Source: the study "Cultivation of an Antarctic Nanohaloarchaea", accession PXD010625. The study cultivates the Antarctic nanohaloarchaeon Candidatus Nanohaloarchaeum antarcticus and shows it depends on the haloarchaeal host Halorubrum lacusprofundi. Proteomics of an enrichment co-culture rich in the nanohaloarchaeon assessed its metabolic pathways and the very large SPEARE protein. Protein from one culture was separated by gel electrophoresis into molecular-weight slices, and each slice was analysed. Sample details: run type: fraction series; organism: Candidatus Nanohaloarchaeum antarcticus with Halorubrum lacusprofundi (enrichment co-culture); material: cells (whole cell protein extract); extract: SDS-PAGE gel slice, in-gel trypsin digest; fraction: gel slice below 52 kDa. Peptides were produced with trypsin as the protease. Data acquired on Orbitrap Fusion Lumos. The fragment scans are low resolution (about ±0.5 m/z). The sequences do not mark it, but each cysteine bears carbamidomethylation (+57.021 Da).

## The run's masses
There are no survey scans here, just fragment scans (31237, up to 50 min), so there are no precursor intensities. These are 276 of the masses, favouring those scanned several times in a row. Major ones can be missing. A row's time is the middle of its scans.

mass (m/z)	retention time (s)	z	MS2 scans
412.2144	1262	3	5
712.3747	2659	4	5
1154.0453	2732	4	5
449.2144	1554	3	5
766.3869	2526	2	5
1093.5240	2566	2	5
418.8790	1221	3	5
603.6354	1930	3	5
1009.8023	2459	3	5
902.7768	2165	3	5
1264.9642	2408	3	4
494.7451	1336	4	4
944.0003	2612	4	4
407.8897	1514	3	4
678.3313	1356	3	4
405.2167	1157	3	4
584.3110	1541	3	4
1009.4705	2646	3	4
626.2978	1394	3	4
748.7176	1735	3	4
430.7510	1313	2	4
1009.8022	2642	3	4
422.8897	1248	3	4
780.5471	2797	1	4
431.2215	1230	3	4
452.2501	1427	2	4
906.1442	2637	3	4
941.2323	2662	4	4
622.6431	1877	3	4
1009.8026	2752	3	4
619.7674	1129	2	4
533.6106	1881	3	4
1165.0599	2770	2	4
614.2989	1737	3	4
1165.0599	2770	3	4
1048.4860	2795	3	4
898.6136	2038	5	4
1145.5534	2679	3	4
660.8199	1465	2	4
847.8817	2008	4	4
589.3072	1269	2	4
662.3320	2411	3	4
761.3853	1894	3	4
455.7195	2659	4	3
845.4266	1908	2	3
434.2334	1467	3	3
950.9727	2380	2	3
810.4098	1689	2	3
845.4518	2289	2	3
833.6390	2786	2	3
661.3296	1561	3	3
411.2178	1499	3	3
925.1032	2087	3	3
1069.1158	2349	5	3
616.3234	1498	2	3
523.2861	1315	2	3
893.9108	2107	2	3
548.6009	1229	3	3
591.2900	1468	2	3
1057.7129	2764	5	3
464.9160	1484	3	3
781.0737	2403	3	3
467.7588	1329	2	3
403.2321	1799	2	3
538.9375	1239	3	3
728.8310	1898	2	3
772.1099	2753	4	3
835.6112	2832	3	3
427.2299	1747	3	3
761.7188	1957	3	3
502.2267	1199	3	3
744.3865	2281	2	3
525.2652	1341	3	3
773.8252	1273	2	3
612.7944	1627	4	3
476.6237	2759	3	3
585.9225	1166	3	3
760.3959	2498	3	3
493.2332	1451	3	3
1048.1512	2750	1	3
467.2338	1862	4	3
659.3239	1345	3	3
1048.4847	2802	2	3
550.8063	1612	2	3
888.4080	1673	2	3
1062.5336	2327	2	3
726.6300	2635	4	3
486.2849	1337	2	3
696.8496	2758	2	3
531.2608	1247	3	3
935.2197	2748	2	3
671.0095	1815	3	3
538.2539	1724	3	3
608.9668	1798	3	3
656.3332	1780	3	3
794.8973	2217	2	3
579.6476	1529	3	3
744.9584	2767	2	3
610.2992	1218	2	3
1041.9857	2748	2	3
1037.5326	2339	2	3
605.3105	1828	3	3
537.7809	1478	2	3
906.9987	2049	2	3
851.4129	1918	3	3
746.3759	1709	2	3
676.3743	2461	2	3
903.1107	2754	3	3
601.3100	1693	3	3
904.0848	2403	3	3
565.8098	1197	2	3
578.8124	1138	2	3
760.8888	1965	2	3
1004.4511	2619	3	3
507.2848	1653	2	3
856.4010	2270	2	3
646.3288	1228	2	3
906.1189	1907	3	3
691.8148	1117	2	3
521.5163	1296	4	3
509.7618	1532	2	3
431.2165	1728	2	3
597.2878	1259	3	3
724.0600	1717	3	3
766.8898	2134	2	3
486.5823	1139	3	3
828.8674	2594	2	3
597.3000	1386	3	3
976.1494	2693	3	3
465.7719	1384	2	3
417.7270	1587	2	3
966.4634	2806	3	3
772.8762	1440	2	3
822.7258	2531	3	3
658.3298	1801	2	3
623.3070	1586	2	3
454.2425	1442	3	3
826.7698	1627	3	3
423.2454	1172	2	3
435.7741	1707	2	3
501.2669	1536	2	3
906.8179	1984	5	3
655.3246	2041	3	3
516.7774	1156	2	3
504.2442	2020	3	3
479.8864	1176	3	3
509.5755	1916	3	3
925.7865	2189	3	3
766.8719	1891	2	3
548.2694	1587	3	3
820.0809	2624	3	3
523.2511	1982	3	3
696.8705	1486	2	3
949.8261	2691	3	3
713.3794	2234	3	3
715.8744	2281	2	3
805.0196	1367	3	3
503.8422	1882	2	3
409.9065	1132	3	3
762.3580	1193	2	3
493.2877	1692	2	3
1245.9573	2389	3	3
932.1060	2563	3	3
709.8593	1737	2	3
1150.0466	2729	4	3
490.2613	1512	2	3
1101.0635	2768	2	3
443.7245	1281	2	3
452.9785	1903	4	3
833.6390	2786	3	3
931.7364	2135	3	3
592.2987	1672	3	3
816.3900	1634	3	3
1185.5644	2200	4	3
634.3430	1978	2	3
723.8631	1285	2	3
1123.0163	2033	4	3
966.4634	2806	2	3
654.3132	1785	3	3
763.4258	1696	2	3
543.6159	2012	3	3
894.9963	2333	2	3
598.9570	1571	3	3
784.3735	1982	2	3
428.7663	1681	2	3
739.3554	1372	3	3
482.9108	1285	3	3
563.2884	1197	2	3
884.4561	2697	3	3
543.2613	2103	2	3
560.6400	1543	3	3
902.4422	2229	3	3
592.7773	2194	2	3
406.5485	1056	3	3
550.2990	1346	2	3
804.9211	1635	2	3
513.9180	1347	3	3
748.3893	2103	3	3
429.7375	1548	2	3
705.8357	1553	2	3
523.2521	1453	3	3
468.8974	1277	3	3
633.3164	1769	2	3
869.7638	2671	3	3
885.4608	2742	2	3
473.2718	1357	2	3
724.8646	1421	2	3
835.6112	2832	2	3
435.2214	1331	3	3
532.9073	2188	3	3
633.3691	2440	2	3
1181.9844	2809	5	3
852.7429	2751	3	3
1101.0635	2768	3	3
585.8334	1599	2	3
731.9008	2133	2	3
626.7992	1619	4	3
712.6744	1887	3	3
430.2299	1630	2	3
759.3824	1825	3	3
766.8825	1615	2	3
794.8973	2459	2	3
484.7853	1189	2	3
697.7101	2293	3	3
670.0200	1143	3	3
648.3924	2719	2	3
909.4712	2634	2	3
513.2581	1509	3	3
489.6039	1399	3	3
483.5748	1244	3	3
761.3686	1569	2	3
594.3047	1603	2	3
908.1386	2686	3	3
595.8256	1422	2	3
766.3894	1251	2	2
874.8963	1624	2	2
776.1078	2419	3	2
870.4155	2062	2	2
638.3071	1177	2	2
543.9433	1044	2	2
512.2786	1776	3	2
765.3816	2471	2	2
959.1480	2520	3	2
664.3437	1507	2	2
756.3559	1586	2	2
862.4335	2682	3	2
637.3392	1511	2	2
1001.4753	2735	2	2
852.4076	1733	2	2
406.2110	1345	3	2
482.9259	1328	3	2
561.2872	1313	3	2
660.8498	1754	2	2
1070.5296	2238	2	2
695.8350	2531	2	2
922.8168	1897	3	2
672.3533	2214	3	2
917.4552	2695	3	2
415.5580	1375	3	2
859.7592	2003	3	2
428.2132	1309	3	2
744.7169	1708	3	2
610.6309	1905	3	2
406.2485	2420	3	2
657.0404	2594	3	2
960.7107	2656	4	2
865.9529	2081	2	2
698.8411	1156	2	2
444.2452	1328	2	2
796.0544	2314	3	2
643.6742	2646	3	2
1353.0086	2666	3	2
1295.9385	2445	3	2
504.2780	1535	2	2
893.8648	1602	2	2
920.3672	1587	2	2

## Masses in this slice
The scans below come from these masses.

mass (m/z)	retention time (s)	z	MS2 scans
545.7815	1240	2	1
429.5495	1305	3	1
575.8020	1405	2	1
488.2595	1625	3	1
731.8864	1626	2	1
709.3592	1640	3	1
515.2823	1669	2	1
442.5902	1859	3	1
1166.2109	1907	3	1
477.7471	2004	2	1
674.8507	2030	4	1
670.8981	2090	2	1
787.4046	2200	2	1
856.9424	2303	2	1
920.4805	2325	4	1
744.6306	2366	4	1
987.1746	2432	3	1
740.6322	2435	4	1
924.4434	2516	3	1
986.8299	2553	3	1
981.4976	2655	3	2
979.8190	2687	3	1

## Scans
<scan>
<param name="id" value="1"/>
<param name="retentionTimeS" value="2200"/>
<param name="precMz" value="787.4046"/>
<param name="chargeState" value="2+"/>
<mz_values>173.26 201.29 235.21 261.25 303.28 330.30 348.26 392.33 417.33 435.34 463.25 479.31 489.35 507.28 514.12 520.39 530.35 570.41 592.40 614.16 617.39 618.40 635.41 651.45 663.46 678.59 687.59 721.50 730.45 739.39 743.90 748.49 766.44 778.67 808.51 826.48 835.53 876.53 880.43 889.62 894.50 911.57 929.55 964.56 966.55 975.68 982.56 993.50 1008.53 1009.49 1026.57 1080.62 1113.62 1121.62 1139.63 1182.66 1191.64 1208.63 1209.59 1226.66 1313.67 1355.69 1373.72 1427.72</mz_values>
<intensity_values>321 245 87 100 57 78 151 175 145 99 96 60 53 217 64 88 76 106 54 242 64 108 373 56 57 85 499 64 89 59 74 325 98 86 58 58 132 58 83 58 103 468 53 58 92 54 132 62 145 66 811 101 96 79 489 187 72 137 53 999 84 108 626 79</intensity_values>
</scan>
Rank 1: SLFSLDYLKDMNK
Reliability: fairly confident, 90%
Assigned peaks:
m/z 173.26: a2
m/z 201.29: b2
m/z 261.25: y2
m/z 330.30: b3-H2O
m/z 348.26: b3
m/z 392.33: y3
m/z 417.33: b4-H2O
m/z 435.34: b4
m/z 489.35: y4-H2O
m/z 507.28: y4
m/z 520.39: a5
m/z 530.35: b5-H2O
m/z 570.41: y9++
m/z 614.16: y10++
m/z 617.39: y5-H2O
m/z 618.40: y5-NH3
m/z 635.41: y5
m/z 663.46: b6
m/z 678.59: y11-H2O++
m/z 687.59: y11++
m/z 730.45: y6-H2O
m/z 743.90: y12++
m/z 748.49: y6
m/z 778.67: precursor-H2O++
m/z 808.51: b7-H2O
m/z 826.48: b7
m/z 894.50: y7-NH3
m/z 911.57: y7
m/z 1008.53: y8-H2O
m/z 1026.57: y8
m/z 1121.62: y9-H2O
m/z 1139.63: y9
m/z 1182.66: b10
m/z 1208.63: y10-H2O
m/z 1226.66: y10
m/z 1313.67: b11
m/z 1355.69: y11-H2O
m/z 1373.72: y11
m/z 1427.72: b12

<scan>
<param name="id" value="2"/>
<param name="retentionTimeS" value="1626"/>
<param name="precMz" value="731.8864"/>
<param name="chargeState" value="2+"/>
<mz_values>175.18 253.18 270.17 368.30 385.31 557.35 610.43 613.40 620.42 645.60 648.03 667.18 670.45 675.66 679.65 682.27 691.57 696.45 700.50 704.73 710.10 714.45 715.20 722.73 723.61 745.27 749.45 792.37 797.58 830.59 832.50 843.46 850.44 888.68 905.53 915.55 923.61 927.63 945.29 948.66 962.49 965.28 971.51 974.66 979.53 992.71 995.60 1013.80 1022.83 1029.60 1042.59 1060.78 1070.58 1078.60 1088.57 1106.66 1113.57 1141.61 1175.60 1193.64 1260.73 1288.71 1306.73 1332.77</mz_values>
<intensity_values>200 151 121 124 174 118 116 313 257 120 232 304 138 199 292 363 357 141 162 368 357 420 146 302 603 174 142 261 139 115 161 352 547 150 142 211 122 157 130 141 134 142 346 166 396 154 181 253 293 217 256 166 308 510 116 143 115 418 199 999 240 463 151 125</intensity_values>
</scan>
Rank 1: LRDVETEQVAFR
Reliability: confident, 99%
Assigned peaks:
m/z 175.18: y1
m/z 253.18: b2-NH3
m/z 270.17: b2
m/z 368.30: b3-NH3
m/z 385.31: b3
m/z 613.40: b5
m/z 620.42: y5
m/z 675.66: y11++
m/z 696.45: b6-H2O
m/z 714.45: b6
m/z 722.73: precursor-H2O++
m/z 749.45: y6
m/z 832.50: y7-H2O
m/z 843.46: b7
m/z 850.44: y7
m/z 962.49: y8-NH3
m/z 971.51: b8
m/z 979.53: y8
m/z 1042.59: a9
m/z 1070.58: b9
m/z 1078.60: y9
m/z 1141.61: b10
m/z 1175.60: y10-H2O
m/z 1193.64: y10
m/z 1260.73: a11
m/z 1288.71: b11

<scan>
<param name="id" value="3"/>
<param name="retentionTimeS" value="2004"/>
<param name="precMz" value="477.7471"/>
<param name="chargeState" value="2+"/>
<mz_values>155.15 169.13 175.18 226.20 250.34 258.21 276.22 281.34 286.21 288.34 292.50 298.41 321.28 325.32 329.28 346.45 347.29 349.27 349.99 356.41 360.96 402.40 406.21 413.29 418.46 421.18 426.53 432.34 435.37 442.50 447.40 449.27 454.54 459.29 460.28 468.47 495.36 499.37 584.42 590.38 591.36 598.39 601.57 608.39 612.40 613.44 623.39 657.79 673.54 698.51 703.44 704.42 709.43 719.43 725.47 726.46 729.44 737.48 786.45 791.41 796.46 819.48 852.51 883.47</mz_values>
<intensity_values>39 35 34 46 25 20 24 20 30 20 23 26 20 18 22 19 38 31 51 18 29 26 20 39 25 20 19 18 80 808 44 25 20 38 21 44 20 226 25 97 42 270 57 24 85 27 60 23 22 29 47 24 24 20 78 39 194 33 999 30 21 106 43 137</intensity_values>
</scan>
Rank 1: APGMYFLR
Reliability: confident, 98%
Assigned peaks:
m/z 169.13: b2
m/z 175.18: y1
m/z 226.20: b3
m/z 288.34: y2
m/z 435.37: y3
m/z 442.50: y7++
m/z 598.39: y4
m/z 729.44: y5
m/z 786.45: y6
m/z 883.47: y7

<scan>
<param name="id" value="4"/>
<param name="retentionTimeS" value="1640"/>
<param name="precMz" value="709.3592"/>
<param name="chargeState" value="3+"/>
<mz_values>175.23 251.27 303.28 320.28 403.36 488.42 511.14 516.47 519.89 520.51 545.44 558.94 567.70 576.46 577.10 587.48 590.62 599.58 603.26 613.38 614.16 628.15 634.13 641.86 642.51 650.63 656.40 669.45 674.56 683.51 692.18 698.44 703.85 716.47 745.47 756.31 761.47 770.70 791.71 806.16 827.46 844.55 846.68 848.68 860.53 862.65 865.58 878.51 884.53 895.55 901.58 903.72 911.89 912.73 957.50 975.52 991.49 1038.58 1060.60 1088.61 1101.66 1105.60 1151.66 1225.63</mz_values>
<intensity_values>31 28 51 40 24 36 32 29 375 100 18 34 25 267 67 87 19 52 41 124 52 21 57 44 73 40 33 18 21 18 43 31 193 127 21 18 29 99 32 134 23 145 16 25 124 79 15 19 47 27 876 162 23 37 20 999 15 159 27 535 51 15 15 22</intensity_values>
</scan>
Rank 1: YRPQSLDDIHGQEAIVER
Reliability: confident, 99%
Assigned peaks:
m/z 175.23: y1
m/z 303.28: b2-NH3
m/z 320.28: b2
m/z 403.36: y3
m/z 488.42: b8++
m/z 516.47: y4
m/z 519.89: y9++
m/z 545.44: b4
m/z 576.46: y10++
m/z 587.48: y5
m/z 613.38: b10++
m/z 634.13: y11++
m/z 641.86: b11++
m/z 698.44: y6-H2O
m/z 703.85: precursor-H2O+++
m/z 716.47: y6
m/z 745.47: b6
m/z 761.47: b13-H2O++
m/z 770.70: b13++
m/z 791.71: y14++
m/z 806.16: b14++
m/z 827.46: y7-NH3
m/z 844.55: y7
m/z 860.53: b7
m/z 862.65: b15++
m/z 884.53: y8-NH3
m/z 901.58: y8
m/z 975.52: b8
m/z 1038.58: y9
m/z 1088.61: b9
m/z 1151.66: y10
m/z 1225.63: b10

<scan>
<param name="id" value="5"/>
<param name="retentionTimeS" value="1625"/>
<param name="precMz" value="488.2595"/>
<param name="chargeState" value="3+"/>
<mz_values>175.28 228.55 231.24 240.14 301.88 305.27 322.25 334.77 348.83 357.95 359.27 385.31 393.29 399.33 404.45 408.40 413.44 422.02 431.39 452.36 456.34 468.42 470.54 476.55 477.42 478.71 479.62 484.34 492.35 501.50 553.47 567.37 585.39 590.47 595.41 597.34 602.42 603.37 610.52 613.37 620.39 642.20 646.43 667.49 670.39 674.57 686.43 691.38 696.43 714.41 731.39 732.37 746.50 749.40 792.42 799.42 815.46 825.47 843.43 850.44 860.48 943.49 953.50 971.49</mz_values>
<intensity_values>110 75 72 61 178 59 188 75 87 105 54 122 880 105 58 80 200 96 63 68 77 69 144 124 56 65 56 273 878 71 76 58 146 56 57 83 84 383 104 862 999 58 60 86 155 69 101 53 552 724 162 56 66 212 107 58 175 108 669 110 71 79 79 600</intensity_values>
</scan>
The same neutral mass as scan 2, at another charge and at about the same time. The peaks in common include that scan's b5, b6, b7, b8, y1, y5, y6 and y7.
Rank 1: LRDVETEQVAFR
Reliability: confident, 99%
Assigned peaks:
m/z 175.28: y1
m/z 305.27: y2-NH3
m/z 322.25: y2
m/z 348.83: b6-H2O++
m/z 357.95: b6++
m/z 385.31: b3
m/z 393.29: y3
m/z 413.44: b7-H2O++
m/z 456.34: a4
m/z 484.34: b4
m/z 492.35: y4
m/z 585.39: a5
m/z 595.41: b5-H2O
m/z 597.34: y10++
m/z 602.42: y5-H2O
m/z 603.37: y5-NH3
m/z 613.37: b5
m/z 620.39: y5
m/z 696.43: b6-H2O
m/z 714.41: b6
m/z 731.39: y6-H2O
m/z 749.40: y6
m/z 825.47: b7-H2O
m/z 843.43: b7
m/z 850.44: y7
m/z 953.50: b8-H2O
m/z 971.49: b8

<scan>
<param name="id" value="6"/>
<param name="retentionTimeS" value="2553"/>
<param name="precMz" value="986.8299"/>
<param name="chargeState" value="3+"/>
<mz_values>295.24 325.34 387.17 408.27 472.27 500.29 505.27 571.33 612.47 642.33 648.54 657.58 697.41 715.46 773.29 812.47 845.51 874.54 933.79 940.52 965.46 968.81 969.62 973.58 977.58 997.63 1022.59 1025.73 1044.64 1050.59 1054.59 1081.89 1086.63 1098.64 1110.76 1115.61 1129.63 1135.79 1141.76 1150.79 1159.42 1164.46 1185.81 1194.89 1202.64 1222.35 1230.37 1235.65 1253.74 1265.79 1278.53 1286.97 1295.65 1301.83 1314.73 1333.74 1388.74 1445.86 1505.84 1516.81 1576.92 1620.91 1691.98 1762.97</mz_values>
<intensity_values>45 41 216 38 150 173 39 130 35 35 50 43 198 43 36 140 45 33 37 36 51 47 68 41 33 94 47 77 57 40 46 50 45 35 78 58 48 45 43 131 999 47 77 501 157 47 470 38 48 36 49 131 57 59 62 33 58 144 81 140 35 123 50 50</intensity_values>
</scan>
Rank 1: (pyro)-QAGM(ox)IAAPGLLALENVDRLVDDHANAER
Reliability: confident, 99%
Assigned peaks:
m/z 387.17: b4
m/z 472.27: y4-NH3 or a5
m/z 500.29: b5
m/z 571.33: b6
m/z 642.33: b7
m/z 648.54: y11++
m/z 697.41: y6
m/z 812.47: y7
m/z 933.79: y16++
m/z 1022.59: b11
m/z 1025.73: y18++
m/z 1110.76: y20++
m/z 1159.42: y21++
m/z 1185.81: y22-H2O++
m/z 1194.89: y22++
m/z 1230.37: y23++
m/z 1235.65: b24++
m/z 1286.97: y24++
m/z 1295.65: y11
m/z 1388.74: y26++

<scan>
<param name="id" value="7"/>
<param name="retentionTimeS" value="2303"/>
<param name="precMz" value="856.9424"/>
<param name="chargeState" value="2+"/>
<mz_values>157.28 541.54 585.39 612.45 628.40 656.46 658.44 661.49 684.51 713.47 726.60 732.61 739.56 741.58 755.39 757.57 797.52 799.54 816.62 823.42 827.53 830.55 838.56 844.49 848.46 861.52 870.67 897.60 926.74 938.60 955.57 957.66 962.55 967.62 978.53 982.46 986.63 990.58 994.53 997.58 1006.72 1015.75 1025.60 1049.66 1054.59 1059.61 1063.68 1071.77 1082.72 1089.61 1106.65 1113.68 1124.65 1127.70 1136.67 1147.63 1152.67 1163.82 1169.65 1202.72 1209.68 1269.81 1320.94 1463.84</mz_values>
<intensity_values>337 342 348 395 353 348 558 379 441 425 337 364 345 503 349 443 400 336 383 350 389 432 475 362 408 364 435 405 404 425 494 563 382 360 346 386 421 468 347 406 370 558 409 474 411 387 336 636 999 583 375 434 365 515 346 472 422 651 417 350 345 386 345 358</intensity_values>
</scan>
Rank 1: unknown

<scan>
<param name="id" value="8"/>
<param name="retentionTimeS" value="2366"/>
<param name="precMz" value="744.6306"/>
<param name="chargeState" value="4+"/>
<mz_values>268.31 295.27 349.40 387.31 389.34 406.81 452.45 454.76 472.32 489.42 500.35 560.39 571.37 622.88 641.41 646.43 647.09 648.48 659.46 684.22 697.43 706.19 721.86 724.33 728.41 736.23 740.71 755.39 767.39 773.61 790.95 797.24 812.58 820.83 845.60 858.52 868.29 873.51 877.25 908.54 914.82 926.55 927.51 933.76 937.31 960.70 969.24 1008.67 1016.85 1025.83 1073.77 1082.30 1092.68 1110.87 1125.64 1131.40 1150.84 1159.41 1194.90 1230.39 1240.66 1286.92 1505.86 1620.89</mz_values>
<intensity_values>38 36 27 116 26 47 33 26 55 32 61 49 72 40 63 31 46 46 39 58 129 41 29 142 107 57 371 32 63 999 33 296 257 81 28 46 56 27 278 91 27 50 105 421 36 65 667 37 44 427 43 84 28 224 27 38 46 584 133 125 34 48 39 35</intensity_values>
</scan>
Compared with scan 6, the neutral mass is about 17.03 Da heavier. Shared peaks include scan 6's y6, y11++, y16++, y18++, y21++, y22++, y23++ and y24++. Moved by the same mass: scan 6's b7 to 659.46.
Rank 1: QAGM(ox)IAAPGLLALENVDRLVDDHANAER
Reliability: confident, 99%
Assigned peaks:
m/z 349.40: y6++
m/z 387.31: b4-NH3
m/z 406.81: y7++
m/z 472.32: y4-NH3
m/z 489.42: y4
m/z 500.35: b5-NH3
m/z 560.39: y5
m/z 571.37: b6-NH3
m/z 641.41: b7-H2O
m/z 648.48: y11++
m/z 659.46: b7
m/z 697.43: y6
m/z 706.19: y12++
m/z 728.41: a8
m/z 797.24: y22+++
m/z 812.58: y7 or y14++
m/z 820.83: y23+++
m/z 877.25: y15++
m/z 908.54: b10-H2O
m/z 926.55: b10
m/z 927.51: y8
m/z 933.76: y16++
m/z 969.24: y17++
m/z 1008.67: y9-H2O
m/z 1025.83: y18++
m/z 1082.30: y19++
m/z 1092.68: b12-H2O
m/z 1110.87: y20++ or b12
m/z 1159.41: y21++
m/z 1194.90: y22++
m/z 1230.39: y23++
m/z 1286.92: y24++

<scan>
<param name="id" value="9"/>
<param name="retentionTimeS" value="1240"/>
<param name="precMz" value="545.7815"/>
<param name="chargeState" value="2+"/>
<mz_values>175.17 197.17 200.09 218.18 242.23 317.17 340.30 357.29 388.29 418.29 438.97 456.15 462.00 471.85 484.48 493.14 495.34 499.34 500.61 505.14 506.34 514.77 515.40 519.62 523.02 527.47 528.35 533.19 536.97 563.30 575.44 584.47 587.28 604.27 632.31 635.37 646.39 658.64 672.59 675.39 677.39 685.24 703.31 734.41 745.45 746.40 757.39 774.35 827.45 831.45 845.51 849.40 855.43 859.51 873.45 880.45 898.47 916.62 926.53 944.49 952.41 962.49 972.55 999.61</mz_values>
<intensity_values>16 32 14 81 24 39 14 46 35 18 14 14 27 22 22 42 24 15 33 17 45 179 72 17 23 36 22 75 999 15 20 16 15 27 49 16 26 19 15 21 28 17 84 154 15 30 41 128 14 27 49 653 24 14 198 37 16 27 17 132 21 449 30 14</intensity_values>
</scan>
Rank 1: KIDGCEAVAK
Reliability: confident, 99%
Assigned peaks:
m/z 218.18: y2
m/z 242.23: b2
m/z 317.17: y3
m/z 357.29: b3
m/z 388.29: y4
m/z 536.97: precursor-H2O++
m/z 675.39: a6
m/z 677.39: y6
m/z 703.31: b6
m/z 734.41: y7
m/z 746.40: a7
m/z 757.39: b7-NH3
m/z 774.35: b7
m/z 831.45: y8-H2O
m/z 845.51: a8
m/z 849.40: y8
m/z 855.43: b8-H2O
m/z 873.45: b8
m/z 944.49: b9
m/z 962.49: y9

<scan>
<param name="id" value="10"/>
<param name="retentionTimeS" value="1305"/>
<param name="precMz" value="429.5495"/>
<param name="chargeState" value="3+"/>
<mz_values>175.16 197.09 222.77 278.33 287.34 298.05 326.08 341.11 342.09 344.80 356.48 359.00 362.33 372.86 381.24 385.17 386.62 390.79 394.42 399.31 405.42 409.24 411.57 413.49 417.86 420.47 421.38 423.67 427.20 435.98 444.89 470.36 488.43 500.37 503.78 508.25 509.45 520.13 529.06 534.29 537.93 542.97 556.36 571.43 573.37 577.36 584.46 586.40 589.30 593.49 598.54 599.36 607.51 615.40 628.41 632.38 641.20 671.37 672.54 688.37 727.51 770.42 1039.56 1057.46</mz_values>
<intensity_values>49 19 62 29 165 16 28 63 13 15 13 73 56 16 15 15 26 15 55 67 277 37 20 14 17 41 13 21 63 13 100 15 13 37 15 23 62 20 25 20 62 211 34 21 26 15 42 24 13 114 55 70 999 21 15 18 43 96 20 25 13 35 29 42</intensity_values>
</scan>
Rank 1: TRELDGDIDPR
Reliability: tentative, 40%
Also possible: none of these (tentative, 60%)
Assigned peaks:
m/z 175.16: y1
m/z 508.25: b9++
m/z 593.49: y10++

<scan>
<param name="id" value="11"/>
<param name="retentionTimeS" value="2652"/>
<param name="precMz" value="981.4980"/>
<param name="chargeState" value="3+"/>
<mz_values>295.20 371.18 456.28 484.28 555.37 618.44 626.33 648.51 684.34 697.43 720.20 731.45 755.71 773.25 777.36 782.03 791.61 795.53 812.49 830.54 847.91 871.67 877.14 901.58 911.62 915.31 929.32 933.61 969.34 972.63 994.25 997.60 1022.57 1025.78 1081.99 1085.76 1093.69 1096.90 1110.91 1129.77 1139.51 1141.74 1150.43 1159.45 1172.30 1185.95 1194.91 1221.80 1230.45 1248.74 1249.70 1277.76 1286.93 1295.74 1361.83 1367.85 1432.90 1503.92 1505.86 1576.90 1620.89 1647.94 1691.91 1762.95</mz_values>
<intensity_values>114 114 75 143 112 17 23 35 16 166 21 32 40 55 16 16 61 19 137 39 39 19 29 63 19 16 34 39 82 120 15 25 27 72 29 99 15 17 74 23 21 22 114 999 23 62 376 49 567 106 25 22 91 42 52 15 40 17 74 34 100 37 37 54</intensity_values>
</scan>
Against scan 6, this peptide measures about 16.00 Da lighter. The peaks in common include that scan's y11++, y16++, y18++, y20++, y21++, y22++, y23++ and y24++. Shifted by that mass: that scan's b4 to 371.18, b5 to 484.28, b6 to 555.37, b7 to 626.33.
Rank 1: (pyro)-QAGMIAAPGLLALENVDRLVDDHANAER
Reliability: confident, 99%
Assigned peaks:
m/z 371.18: b4
m/z 456.28: a5
m/z 484.28: b5
m/z 555.37: b6
m/z 626.33: b7
m/z 648.51: y11++
m/z 697.43: y6
m/z 773.25: y21+++
m/z 812.49: y7
m/z 877.14: y15++
m/z 933.61: y16++
m/z 969.34: y17++
m/z 1025.78: y18++
m/z 1081.99: y19++
m/z 1110.91: y20++
m/z 1139.51: y10
m/z 1150.43: y21-H2O++
m/z 1159.45: y21++
m/z 1194.91: y22++
m/z 1230.45: y23++
m/z 1286.93: y24++
m/z 1295.74: y11
m/z 1647.94: b17

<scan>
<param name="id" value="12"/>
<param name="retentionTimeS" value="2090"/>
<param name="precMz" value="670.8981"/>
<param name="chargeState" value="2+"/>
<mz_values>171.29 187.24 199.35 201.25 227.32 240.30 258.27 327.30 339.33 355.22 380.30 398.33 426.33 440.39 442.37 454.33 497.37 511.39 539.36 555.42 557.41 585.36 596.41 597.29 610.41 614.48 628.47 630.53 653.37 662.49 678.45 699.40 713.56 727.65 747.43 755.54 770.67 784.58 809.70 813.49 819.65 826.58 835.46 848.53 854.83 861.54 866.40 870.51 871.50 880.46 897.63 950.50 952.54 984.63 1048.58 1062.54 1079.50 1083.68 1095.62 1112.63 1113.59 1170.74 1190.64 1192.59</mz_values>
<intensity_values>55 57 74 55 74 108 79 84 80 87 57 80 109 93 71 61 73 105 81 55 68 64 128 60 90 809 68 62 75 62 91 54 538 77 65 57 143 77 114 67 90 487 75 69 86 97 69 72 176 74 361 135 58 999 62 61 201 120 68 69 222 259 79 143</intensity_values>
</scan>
Rank 1: AVSVSALVPTGIAR
Reliability: confident, 99%
Assigned peaks:
m/z 171.29: b2
m/z 240.30: b3-H2O
m/z 258.27: b3
m/z 339.33: b4-H2O
m/z 398.33: y4-H2O
m/z 426.33: b5-H2O
m/z 440.39: y9-H2O++
m/z 497.37: b6-H2O
m/z 596.41: y6-H2O
m/z 610.41: b7-H2O
m/z 614.48: y6
m/z 628.47: b7
m/z 713.56: y7
m/z 826.58: y8
m/z 897.63: y9
m/z 984.63: y10
m/z 1083.68: y11
m/z 1095.62: b12
m/z 1170.74: y12

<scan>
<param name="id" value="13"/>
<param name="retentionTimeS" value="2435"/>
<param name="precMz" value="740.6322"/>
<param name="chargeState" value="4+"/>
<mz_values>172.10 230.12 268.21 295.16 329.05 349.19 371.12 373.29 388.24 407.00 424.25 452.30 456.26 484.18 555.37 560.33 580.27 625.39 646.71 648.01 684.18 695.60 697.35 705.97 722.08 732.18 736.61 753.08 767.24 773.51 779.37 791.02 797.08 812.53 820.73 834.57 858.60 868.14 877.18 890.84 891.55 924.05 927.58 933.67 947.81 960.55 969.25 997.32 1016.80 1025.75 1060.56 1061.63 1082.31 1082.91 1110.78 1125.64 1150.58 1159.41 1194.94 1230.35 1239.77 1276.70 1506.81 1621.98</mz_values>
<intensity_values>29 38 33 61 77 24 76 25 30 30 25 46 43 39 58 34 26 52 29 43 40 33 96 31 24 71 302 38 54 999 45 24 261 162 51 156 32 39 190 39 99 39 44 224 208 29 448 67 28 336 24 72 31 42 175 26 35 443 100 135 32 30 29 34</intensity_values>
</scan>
Against scan 8, this peptide measures about 15.99 Da lighter. Shared peaks include that scan's y16++, y17++, y18++, y19++, y21++, y22++, y22+++ and y23++.
Rank 1: QAGMIAAPGLLALENVDRLVDDHANAER
Reliability: confident, 99%
Assigned peaks:
m/z 172.10: a2
m/z 349.19: y6++
m/z 371.12: b4-NH3
m/z 388.24: b4
m/z 484.18: b5-NH3
m/z 560.33: y5
m/z 625.39: b7-H2O
m/z 697.35: y6
m/z 705.97: y12++
m/z 773.51: y21+++
m/z 779.37: b9-H2O
m/z 797.08: y22+++
m/z 812.53: y14++ or y7
m/z 877.18: y15++
m/z 927.58: y8
m/z 933.67: y16++
m/z 969.25: y17++
m/z 1025.75: y18++
m/z 1082.31: y19++
m/z 1110.78: y20++
m/z 1159.41: y21++
m/z 1194.94: y22++
m/z 1230.35: y23++

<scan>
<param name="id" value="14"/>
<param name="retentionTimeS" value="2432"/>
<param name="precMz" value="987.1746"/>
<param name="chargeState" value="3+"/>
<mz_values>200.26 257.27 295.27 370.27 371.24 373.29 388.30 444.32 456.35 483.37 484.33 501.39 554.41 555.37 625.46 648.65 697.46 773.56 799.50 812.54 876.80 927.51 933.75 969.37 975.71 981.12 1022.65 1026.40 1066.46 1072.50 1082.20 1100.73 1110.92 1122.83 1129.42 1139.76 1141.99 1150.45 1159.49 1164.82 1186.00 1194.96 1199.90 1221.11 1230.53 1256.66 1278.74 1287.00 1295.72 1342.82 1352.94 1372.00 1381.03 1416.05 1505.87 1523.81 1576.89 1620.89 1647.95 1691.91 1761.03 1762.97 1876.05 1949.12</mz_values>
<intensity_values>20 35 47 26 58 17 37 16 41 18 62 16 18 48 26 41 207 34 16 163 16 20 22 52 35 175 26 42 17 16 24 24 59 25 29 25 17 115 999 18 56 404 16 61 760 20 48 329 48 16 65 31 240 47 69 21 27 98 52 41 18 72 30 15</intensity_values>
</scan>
The same neutral mass as scan 13, in a different charge state and at about the same time. The peaks in common include that scan's y8, y16++, y17++, y19++, y20++, y21++, y22++ and y23++.
Rank 1: QAGMIAAPGLLALENVDRLVDDHANAER
Reliability: confident, 99%
Assigned peaks:
m/z 200.26: b2
m/z 257.27: b3
m/z 370.27: b4-H2O
m/z 371.24: b4-NH3
m/z 388.30: b4
m/z 484.33: b5-NH3
m/z 501.39: b5
m/z 555.37: b6-NH3
m/z 625.46: b7-H2O
m/z 648.65: y11++
m/z 697.46: y6
m/z 812.54: y7 or y14++
m/z 927.51: y8
m/z 933.75: y16++
m/z 969.37: y17++
m/z 981.12: precursor-H2O+++
m/z 1026.40: y9
m/z 1082.20: y19++
m/z 1110.92: y20++
m/z 1139.76: y10
m/z 1150.45: y21-H2O++
m/z 1159.49: y21++
m/z 1194.96: y22++
m/z 1230.53: y23++
m/z 1278.74: y11-NH3
m/z 1287.00: y24++
m/z 1295.72: y11
m/z 1372.00: y26-H2O++
m/z 1381.03: y26++
m/z 1647.95: b17-NH3

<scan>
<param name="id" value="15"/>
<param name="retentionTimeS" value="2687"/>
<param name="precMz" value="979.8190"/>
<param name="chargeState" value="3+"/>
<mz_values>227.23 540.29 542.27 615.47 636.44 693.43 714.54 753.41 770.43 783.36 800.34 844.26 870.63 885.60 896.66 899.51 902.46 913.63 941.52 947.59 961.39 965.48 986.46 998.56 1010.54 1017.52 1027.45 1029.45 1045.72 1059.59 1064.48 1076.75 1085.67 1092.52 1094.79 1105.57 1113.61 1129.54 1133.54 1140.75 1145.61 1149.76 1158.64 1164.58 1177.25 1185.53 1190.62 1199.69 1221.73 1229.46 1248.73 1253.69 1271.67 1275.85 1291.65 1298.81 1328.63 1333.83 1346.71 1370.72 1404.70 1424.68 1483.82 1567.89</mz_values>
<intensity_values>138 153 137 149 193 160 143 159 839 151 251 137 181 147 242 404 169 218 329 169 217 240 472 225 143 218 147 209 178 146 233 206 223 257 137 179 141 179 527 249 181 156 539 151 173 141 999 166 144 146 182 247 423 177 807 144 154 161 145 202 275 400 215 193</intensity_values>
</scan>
Rank 1: LLAATDESIDEIVYLTGFSEPSTFYR
Reliability: confident, 99%
Assigned peaks:
m/z 227.23: b2
m/z 714.54: b7
m/z 753.41: y6-NH3
m/z 770.43: y6
m/z 783.36: b8-H2O
m/z 899.51: y7
m/z 986.46: y8
m/z 1029.45: b10
m/z 1133.54: y9
m/z 1158.64: b11
m/z 1177.25: y20++
m/z 1190.62: y10
m/z 1253.69: b12-H2O
m/z 1271.67: b12
m/z 1291.65: y11
m/z 1370.72: b13
m/z 1404.70: y12
m/z 1567.89: y13

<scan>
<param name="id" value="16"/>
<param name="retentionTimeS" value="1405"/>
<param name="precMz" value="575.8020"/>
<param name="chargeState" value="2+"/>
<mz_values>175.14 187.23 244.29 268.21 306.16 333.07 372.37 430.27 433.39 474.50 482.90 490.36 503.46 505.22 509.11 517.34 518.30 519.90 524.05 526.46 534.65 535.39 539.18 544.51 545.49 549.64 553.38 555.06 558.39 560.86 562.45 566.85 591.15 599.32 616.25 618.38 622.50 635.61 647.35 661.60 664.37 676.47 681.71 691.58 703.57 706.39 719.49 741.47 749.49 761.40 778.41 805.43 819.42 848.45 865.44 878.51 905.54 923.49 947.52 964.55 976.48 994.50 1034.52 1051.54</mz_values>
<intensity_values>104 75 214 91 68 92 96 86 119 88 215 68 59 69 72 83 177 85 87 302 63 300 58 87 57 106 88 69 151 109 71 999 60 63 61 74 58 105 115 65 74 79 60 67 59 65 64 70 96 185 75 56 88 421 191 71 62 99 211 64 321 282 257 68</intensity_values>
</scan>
Rank 1: VSVSNEGFRR
Reliability: confident, 98%
Assigned peaks:
m/z 175.14: y1
m/z 187.23: b2
m/z 268.21: b3-H2O
m/z 333.07: y5++
m/z 433.39: y7++
m/z 482.90: y8++
m/z 517.34: y4-H2O or y9-H2O++
m/z 518.30: y4-NH3
m/z 526.46: y9++
m/z 535.39: y4
m/z 566.85: precursor-H2O++
m/z 599.32: b6-NH3
m/z 616.25: b6
m/z 647.35: y5-NH3
m/z 664.37: y5
m/z 761.40: y6-NH3
m/z 778.41: y6
m/z 848.45: y7-NH3
m/z 865.44: y7
m/z 947.52: y8-NH3
m/z 964.55: y8
m/z 976.48: b9
m/z 1034.52: y9-NH3
m/z 1051.54: y9

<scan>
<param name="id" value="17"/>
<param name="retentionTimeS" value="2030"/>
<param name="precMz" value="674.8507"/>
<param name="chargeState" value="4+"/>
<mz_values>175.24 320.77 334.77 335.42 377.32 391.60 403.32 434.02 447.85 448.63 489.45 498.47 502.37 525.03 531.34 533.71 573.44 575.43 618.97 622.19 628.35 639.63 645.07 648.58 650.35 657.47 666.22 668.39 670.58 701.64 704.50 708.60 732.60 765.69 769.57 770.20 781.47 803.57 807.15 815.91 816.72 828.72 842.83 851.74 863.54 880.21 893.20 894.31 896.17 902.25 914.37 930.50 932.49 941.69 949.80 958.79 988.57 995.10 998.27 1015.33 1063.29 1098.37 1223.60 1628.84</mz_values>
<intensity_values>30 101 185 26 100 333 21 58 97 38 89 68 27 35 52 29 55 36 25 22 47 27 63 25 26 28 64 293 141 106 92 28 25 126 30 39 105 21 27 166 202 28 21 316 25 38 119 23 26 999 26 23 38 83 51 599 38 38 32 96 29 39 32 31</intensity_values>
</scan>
Rank 1: MRQDHLITATQLSRDDIEAVLDR
Reliability: confident, 99%
Assigned peaks:
m/z 175.24: y1
m/z 334.77: b5++
m/z 391.60: b6++
m/z 403.32: y3
m/z 447.85: b7++
m/z 489.45: b8-H2O++
m/z 498.47: b8++
m/z 502.37: y4
m/z 531.34: b4
m/z 573.44: y5
m/z 645.07: y11++
m/z 648.58: b11++
m/z 650.35: b5-H2O
m/z 668.39: b5
m/z 670.58: precursor-H2O++++
m/z 701.64: y12++
m/z 765.69: y13++ or b20+++
m/z 781.47: b6
m/z 807.15: y14-H2O++
m/z 815.91: y14++
m/z 851.74: y15++
m/z 893.20: y16-H2O++
m/z 902.25: y16++
m/z 930.50: y8
m/z 941.69: b16++
m/z 958.79: y17++
m/z 998.27: b17++
m/z 1015.33: y18++
m/z 1098.37: b19++

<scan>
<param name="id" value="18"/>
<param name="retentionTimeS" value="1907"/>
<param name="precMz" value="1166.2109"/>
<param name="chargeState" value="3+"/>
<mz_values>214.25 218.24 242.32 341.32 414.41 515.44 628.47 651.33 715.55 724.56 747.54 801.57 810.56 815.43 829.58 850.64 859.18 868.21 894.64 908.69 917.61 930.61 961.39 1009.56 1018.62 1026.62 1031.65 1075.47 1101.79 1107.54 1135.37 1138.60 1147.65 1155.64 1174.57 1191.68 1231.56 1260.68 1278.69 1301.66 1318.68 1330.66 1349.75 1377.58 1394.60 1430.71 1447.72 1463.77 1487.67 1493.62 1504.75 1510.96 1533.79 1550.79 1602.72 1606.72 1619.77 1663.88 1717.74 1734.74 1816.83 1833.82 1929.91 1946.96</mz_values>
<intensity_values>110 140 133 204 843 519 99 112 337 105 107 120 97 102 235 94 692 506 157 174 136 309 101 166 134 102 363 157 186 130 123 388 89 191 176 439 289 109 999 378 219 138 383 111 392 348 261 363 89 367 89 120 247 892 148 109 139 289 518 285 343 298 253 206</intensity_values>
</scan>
Rank 1: QLVYGVNHDEYEGDDVISNASCTTNSITPVAK
Reliability: confident, 99%
Assigned peaks:
m/z 214.25: a2
m/z 218.24: y2
m/z 242.32: b2
m/z 341.32: b3
m/z 414.41: y4
m/z 515.44: y5
m/z 628.47: y6
m/z 715.55: y7
m/z 724.56: b12++
m/z 810.56: b14++
m/z 829.58: y8
m/z 868.21: b15++
m/z 908.69: b16-H2O++ or y25+++
m/z 917.61: b16++
m/z 930.61: y9
m/z 1009.56: b9-NH3
m/z 1026.62: b9
m/z 1031.65: y10
m/z 1138.60: b10-NH3
m/z 1155.64: b10
m/z 1174.57: y11-NH3
m/z 1191.68: y11
m/z 1260.68: y12-H2O
m/z 1278.69: y12
m/z 1301.66: b11-NH3
m/z 1318.68: b11
m/z 1349.75: y13
m/z 1430.71: b12-NH3
m/z 1447.72: b12
m/z 1463.77: y14
m/z 1487.67: b13-NH3
m/z 1504.75: b13
m/z 1550.79: y15
m/z 1602.72: b14-NH3
m/z 1619.77: b14
m/z 1663.88: y16
m/z 1717.74: b15-NH3
m/z 1734.74: b15
m/z 1833.82: b16
m/z 1929.91: b17-NH3
m/z 1946.96: b17

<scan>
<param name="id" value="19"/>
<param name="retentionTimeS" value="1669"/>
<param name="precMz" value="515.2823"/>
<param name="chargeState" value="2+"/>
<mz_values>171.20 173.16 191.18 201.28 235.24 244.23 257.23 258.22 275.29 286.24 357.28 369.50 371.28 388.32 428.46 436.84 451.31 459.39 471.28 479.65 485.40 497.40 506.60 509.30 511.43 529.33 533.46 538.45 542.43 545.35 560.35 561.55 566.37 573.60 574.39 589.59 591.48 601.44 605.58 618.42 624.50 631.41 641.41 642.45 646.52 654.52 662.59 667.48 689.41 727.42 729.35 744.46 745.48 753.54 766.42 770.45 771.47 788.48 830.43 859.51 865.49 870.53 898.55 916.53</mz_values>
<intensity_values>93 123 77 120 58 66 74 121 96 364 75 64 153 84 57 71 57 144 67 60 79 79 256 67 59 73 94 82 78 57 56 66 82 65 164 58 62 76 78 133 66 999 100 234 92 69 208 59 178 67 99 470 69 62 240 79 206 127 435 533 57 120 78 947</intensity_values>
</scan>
Rank 1: LGDIGDAIQK
Reliability: confident, 99%
Assigned peaks:
m/z 171.20: b2
m/z 257.23: y2-H2O
m/z 258.22: a3 or y2-NH3
m/z 275.29: y2
m/z 286.24: b3
m/z 371.28: a4 or y3-NH3
m/z 388.32: y3
m/z 459.39: y4
m/z 506.60: precursor-H2O++
m/z 574.39: y5
m/z 624.50: b7-H2O
m/z 631.41: y6
m/z 642.45: b7
m/z 744.46: y7
m/z 745.48: y7 isotope
m/z 859.51: y8
m/z 865.49: b9-H2O
m/z 898.55: y9-H2O
m/z 916.53: y9

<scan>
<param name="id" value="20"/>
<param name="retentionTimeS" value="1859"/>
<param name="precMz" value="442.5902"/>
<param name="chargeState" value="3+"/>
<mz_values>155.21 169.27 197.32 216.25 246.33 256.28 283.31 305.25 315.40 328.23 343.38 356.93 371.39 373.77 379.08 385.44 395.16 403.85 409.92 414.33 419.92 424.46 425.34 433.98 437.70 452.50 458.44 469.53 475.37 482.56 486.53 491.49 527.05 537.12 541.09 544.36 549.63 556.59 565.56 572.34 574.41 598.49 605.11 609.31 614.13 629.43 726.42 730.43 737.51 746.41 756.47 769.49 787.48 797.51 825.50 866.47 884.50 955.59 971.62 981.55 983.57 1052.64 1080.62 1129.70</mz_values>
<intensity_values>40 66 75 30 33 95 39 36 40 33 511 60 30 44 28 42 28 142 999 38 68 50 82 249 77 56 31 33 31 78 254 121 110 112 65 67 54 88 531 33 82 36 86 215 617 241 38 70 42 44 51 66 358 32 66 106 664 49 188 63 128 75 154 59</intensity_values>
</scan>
Rank 1: VPGTPFRLDPVK
Reliability: confident, 99%
Assigned peaks:
m/z 197.32: b2
m/z 246.33: y2
m/z 343.38: y3
m/z 409.92: y11+++
m/z 437.70: y7++
m/z 458.44: y4
m/z 486.53: y8++
m/z 537.12: y9++
m/z 541.09: b10++
m/z 556.59: y10-H2O++
m/z 565.56: y10++
m/z 605.11: y11-H2O++
m/z 614.13: y11++
m/z 971.62: y8
m/z 983.57: b9
m/z 1080.62: b10
m/z 1129.70: y10

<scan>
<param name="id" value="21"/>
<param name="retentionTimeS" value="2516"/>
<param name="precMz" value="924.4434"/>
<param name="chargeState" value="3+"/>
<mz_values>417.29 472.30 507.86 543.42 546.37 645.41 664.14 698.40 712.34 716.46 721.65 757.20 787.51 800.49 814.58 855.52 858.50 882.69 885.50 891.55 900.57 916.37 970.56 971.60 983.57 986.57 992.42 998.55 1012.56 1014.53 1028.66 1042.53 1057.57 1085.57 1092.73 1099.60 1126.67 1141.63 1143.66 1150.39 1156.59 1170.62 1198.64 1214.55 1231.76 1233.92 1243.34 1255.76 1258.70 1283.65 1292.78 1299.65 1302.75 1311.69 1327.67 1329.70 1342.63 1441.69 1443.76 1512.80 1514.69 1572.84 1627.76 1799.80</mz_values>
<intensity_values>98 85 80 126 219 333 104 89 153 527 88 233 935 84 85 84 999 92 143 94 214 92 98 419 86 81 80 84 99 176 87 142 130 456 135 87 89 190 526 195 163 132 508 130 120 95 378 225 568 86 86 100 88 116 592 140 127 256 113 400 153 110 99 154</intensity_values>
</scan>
Rank 1: not identified

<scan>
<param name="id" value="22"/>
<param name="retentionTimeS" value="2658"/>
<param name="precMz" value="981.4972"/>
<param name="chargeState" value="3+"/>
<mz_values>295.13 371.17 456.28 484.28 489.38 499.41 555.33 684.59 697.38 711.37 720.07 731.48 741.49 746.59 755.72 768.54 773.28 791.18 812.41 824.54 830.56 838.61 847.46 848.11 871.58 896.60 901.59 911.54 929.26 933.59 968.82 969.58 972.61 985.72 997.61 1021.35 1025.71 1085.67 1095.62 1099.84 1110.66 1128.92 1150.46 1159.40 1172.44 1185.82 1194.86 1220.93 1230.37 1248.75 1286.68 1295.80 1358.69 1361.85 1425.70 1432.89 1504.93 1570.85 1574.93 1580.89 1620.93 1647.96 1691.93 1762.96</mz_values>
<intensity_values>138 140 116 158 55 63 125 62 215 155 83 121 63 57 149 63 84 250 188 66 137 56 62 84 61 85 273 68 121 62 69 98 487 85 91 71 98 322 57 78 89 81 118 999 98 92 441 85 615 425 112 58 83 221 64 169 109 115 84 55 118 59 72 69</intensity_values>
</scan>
The same precursor as scan 11 and at about the same time. Recurring here: scan 11's y16++, y18++, y20++, y21++, y21+++, y22++, y23++ and y24++.
Rank 1: (pyro)-QAGMIAAPGLLALENVDRLVDDHANAER
Reliability: fairly confident, 90%
Assigned peaks:
m/z 371.17: b4
m/z 456.28: a5
m/z 484.28: b5
m/z 489.38: y4
m/z 555.33: b6
m/z 697.38: y6
m/z 755.72: y13++
m/z 773.28: y21+++
m/z 812.41: y7
m/z 824.54: b17++
m/z 933.59: y16++
m/z 968.82: y17++
m/z 1025.71: y18++
m/z 1110.66: y20++
m/z 1159.40: y21++
m/z 1185.82: y22-H2O++
m/z 1194.86: y22++
m/z 1230.37: y23++
m/z 1286.68: y24++
m/z 1295.80: y11
m/z 1647.96: b17

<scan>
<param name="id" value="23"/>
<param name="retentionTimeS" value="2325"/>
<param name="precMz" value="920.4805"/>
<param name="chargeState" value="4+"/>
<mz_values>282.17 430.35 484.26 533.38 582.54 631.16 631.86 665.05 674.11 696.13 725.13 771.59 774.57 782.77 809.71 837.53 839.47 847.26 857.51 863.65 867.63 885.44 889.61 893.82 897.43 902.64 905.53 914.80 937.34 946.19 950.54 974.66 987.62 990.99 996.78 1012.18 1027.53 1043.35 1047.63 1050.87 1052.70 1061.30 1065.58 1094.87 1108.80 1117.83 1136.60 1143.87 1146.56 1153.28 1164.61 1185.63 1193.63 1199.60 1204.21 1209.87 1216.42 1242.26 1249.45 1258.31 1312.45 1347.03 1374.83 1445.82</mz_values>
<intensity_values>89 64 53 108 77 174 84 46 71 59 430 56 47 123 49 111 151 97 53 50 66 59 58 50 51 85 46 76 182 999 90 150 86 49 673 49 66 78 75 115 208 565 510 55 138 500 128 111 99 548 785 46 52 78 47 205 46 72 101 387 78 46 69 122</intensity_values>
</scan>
Rank 1: FLNHPDLIDVPLALETPTEDGKSFAWNIDRVR
Reliability: confident, 99%
Assigned peaks:
m/z 430.35: y3
m/z 484.26: a4
m/z 533.38: b9++
m/z 631.16: y16+++ or b11++
m/z 725.13: y12++
m/z 782.77: y13++
m/z 837.53: b7
m/z 839.47: y22+++
m/z 847.26: y14++
m/z 897.43: y15++
m/z 937.34: y16-H2O++ or y16-NH3++
m/z 946.19: y16++
m/z 950.54: b8
m/z 987.62: y17-H2O++
m/z 996.78: y17++
m/z 1047.63: b9-H2O
m/z 1061.30: y18++
m/z 1065.58: b9
m/z 1108.80: y19-H2O++
m/z 1117.83: y19++
m/z 1146.56: b10-H2O
m/z 1153.28: y20++
m/z 1164.61: b10
m/z 1209.87: y21++
m/z 1249.45: y22-H2O++
m/z 1258.31: y22++
m/z 1445.82: b13

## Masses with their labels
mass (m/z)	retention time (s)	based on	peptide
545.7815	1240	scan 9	KIDGCEAVAK
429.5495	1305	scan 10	TRELDGDIDPR (only a guess)
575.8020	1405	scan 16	VSVSNEGFRR
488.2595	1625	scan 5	LRDVETEQVAFR
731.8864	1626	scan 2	LRDVETEQVAFR
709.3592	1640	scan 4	YRPQSLDDIHGQEAIVER
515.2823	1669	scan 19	LGDIGDAIQK
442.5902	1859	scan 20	VPGTPFRLDPVK
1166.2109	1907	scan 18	QLVYGVNHDEYEGDDVISNASCTTNSITPVAK
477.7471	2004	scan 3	APGMYFLR
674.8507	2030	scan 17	MRQDHLITATQLSRDDIEAVLDR
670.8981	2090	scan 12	AVSVSALVPTGIAR
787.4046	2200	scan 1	SLFSLDYLKDMNK
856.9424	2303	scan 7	no label
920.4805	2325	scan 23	FLNHPDLIDVPLALETPTEDGKSFAWNIDRVR
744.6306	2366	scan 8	QAGM(ox)IAAPGLLALENVDRLVDDHANAER
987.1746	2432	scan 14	QAGMIAAPGLLALENVDRLVDDHANAER
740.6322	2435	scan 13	QAGMIAAPGLLALENVDRLVDDHANAER
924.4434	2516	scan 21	no label
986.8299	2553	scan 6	(pyro)-QAGM(ox)IAAPGLLALENVDRLVDDHANAER
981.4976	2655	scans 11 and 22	(pyro)-QAGMIAAPGLLALENVDRLVDDHANAER
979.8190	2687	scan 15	LLAATDESIDEIVYLTGFSEPSTFYR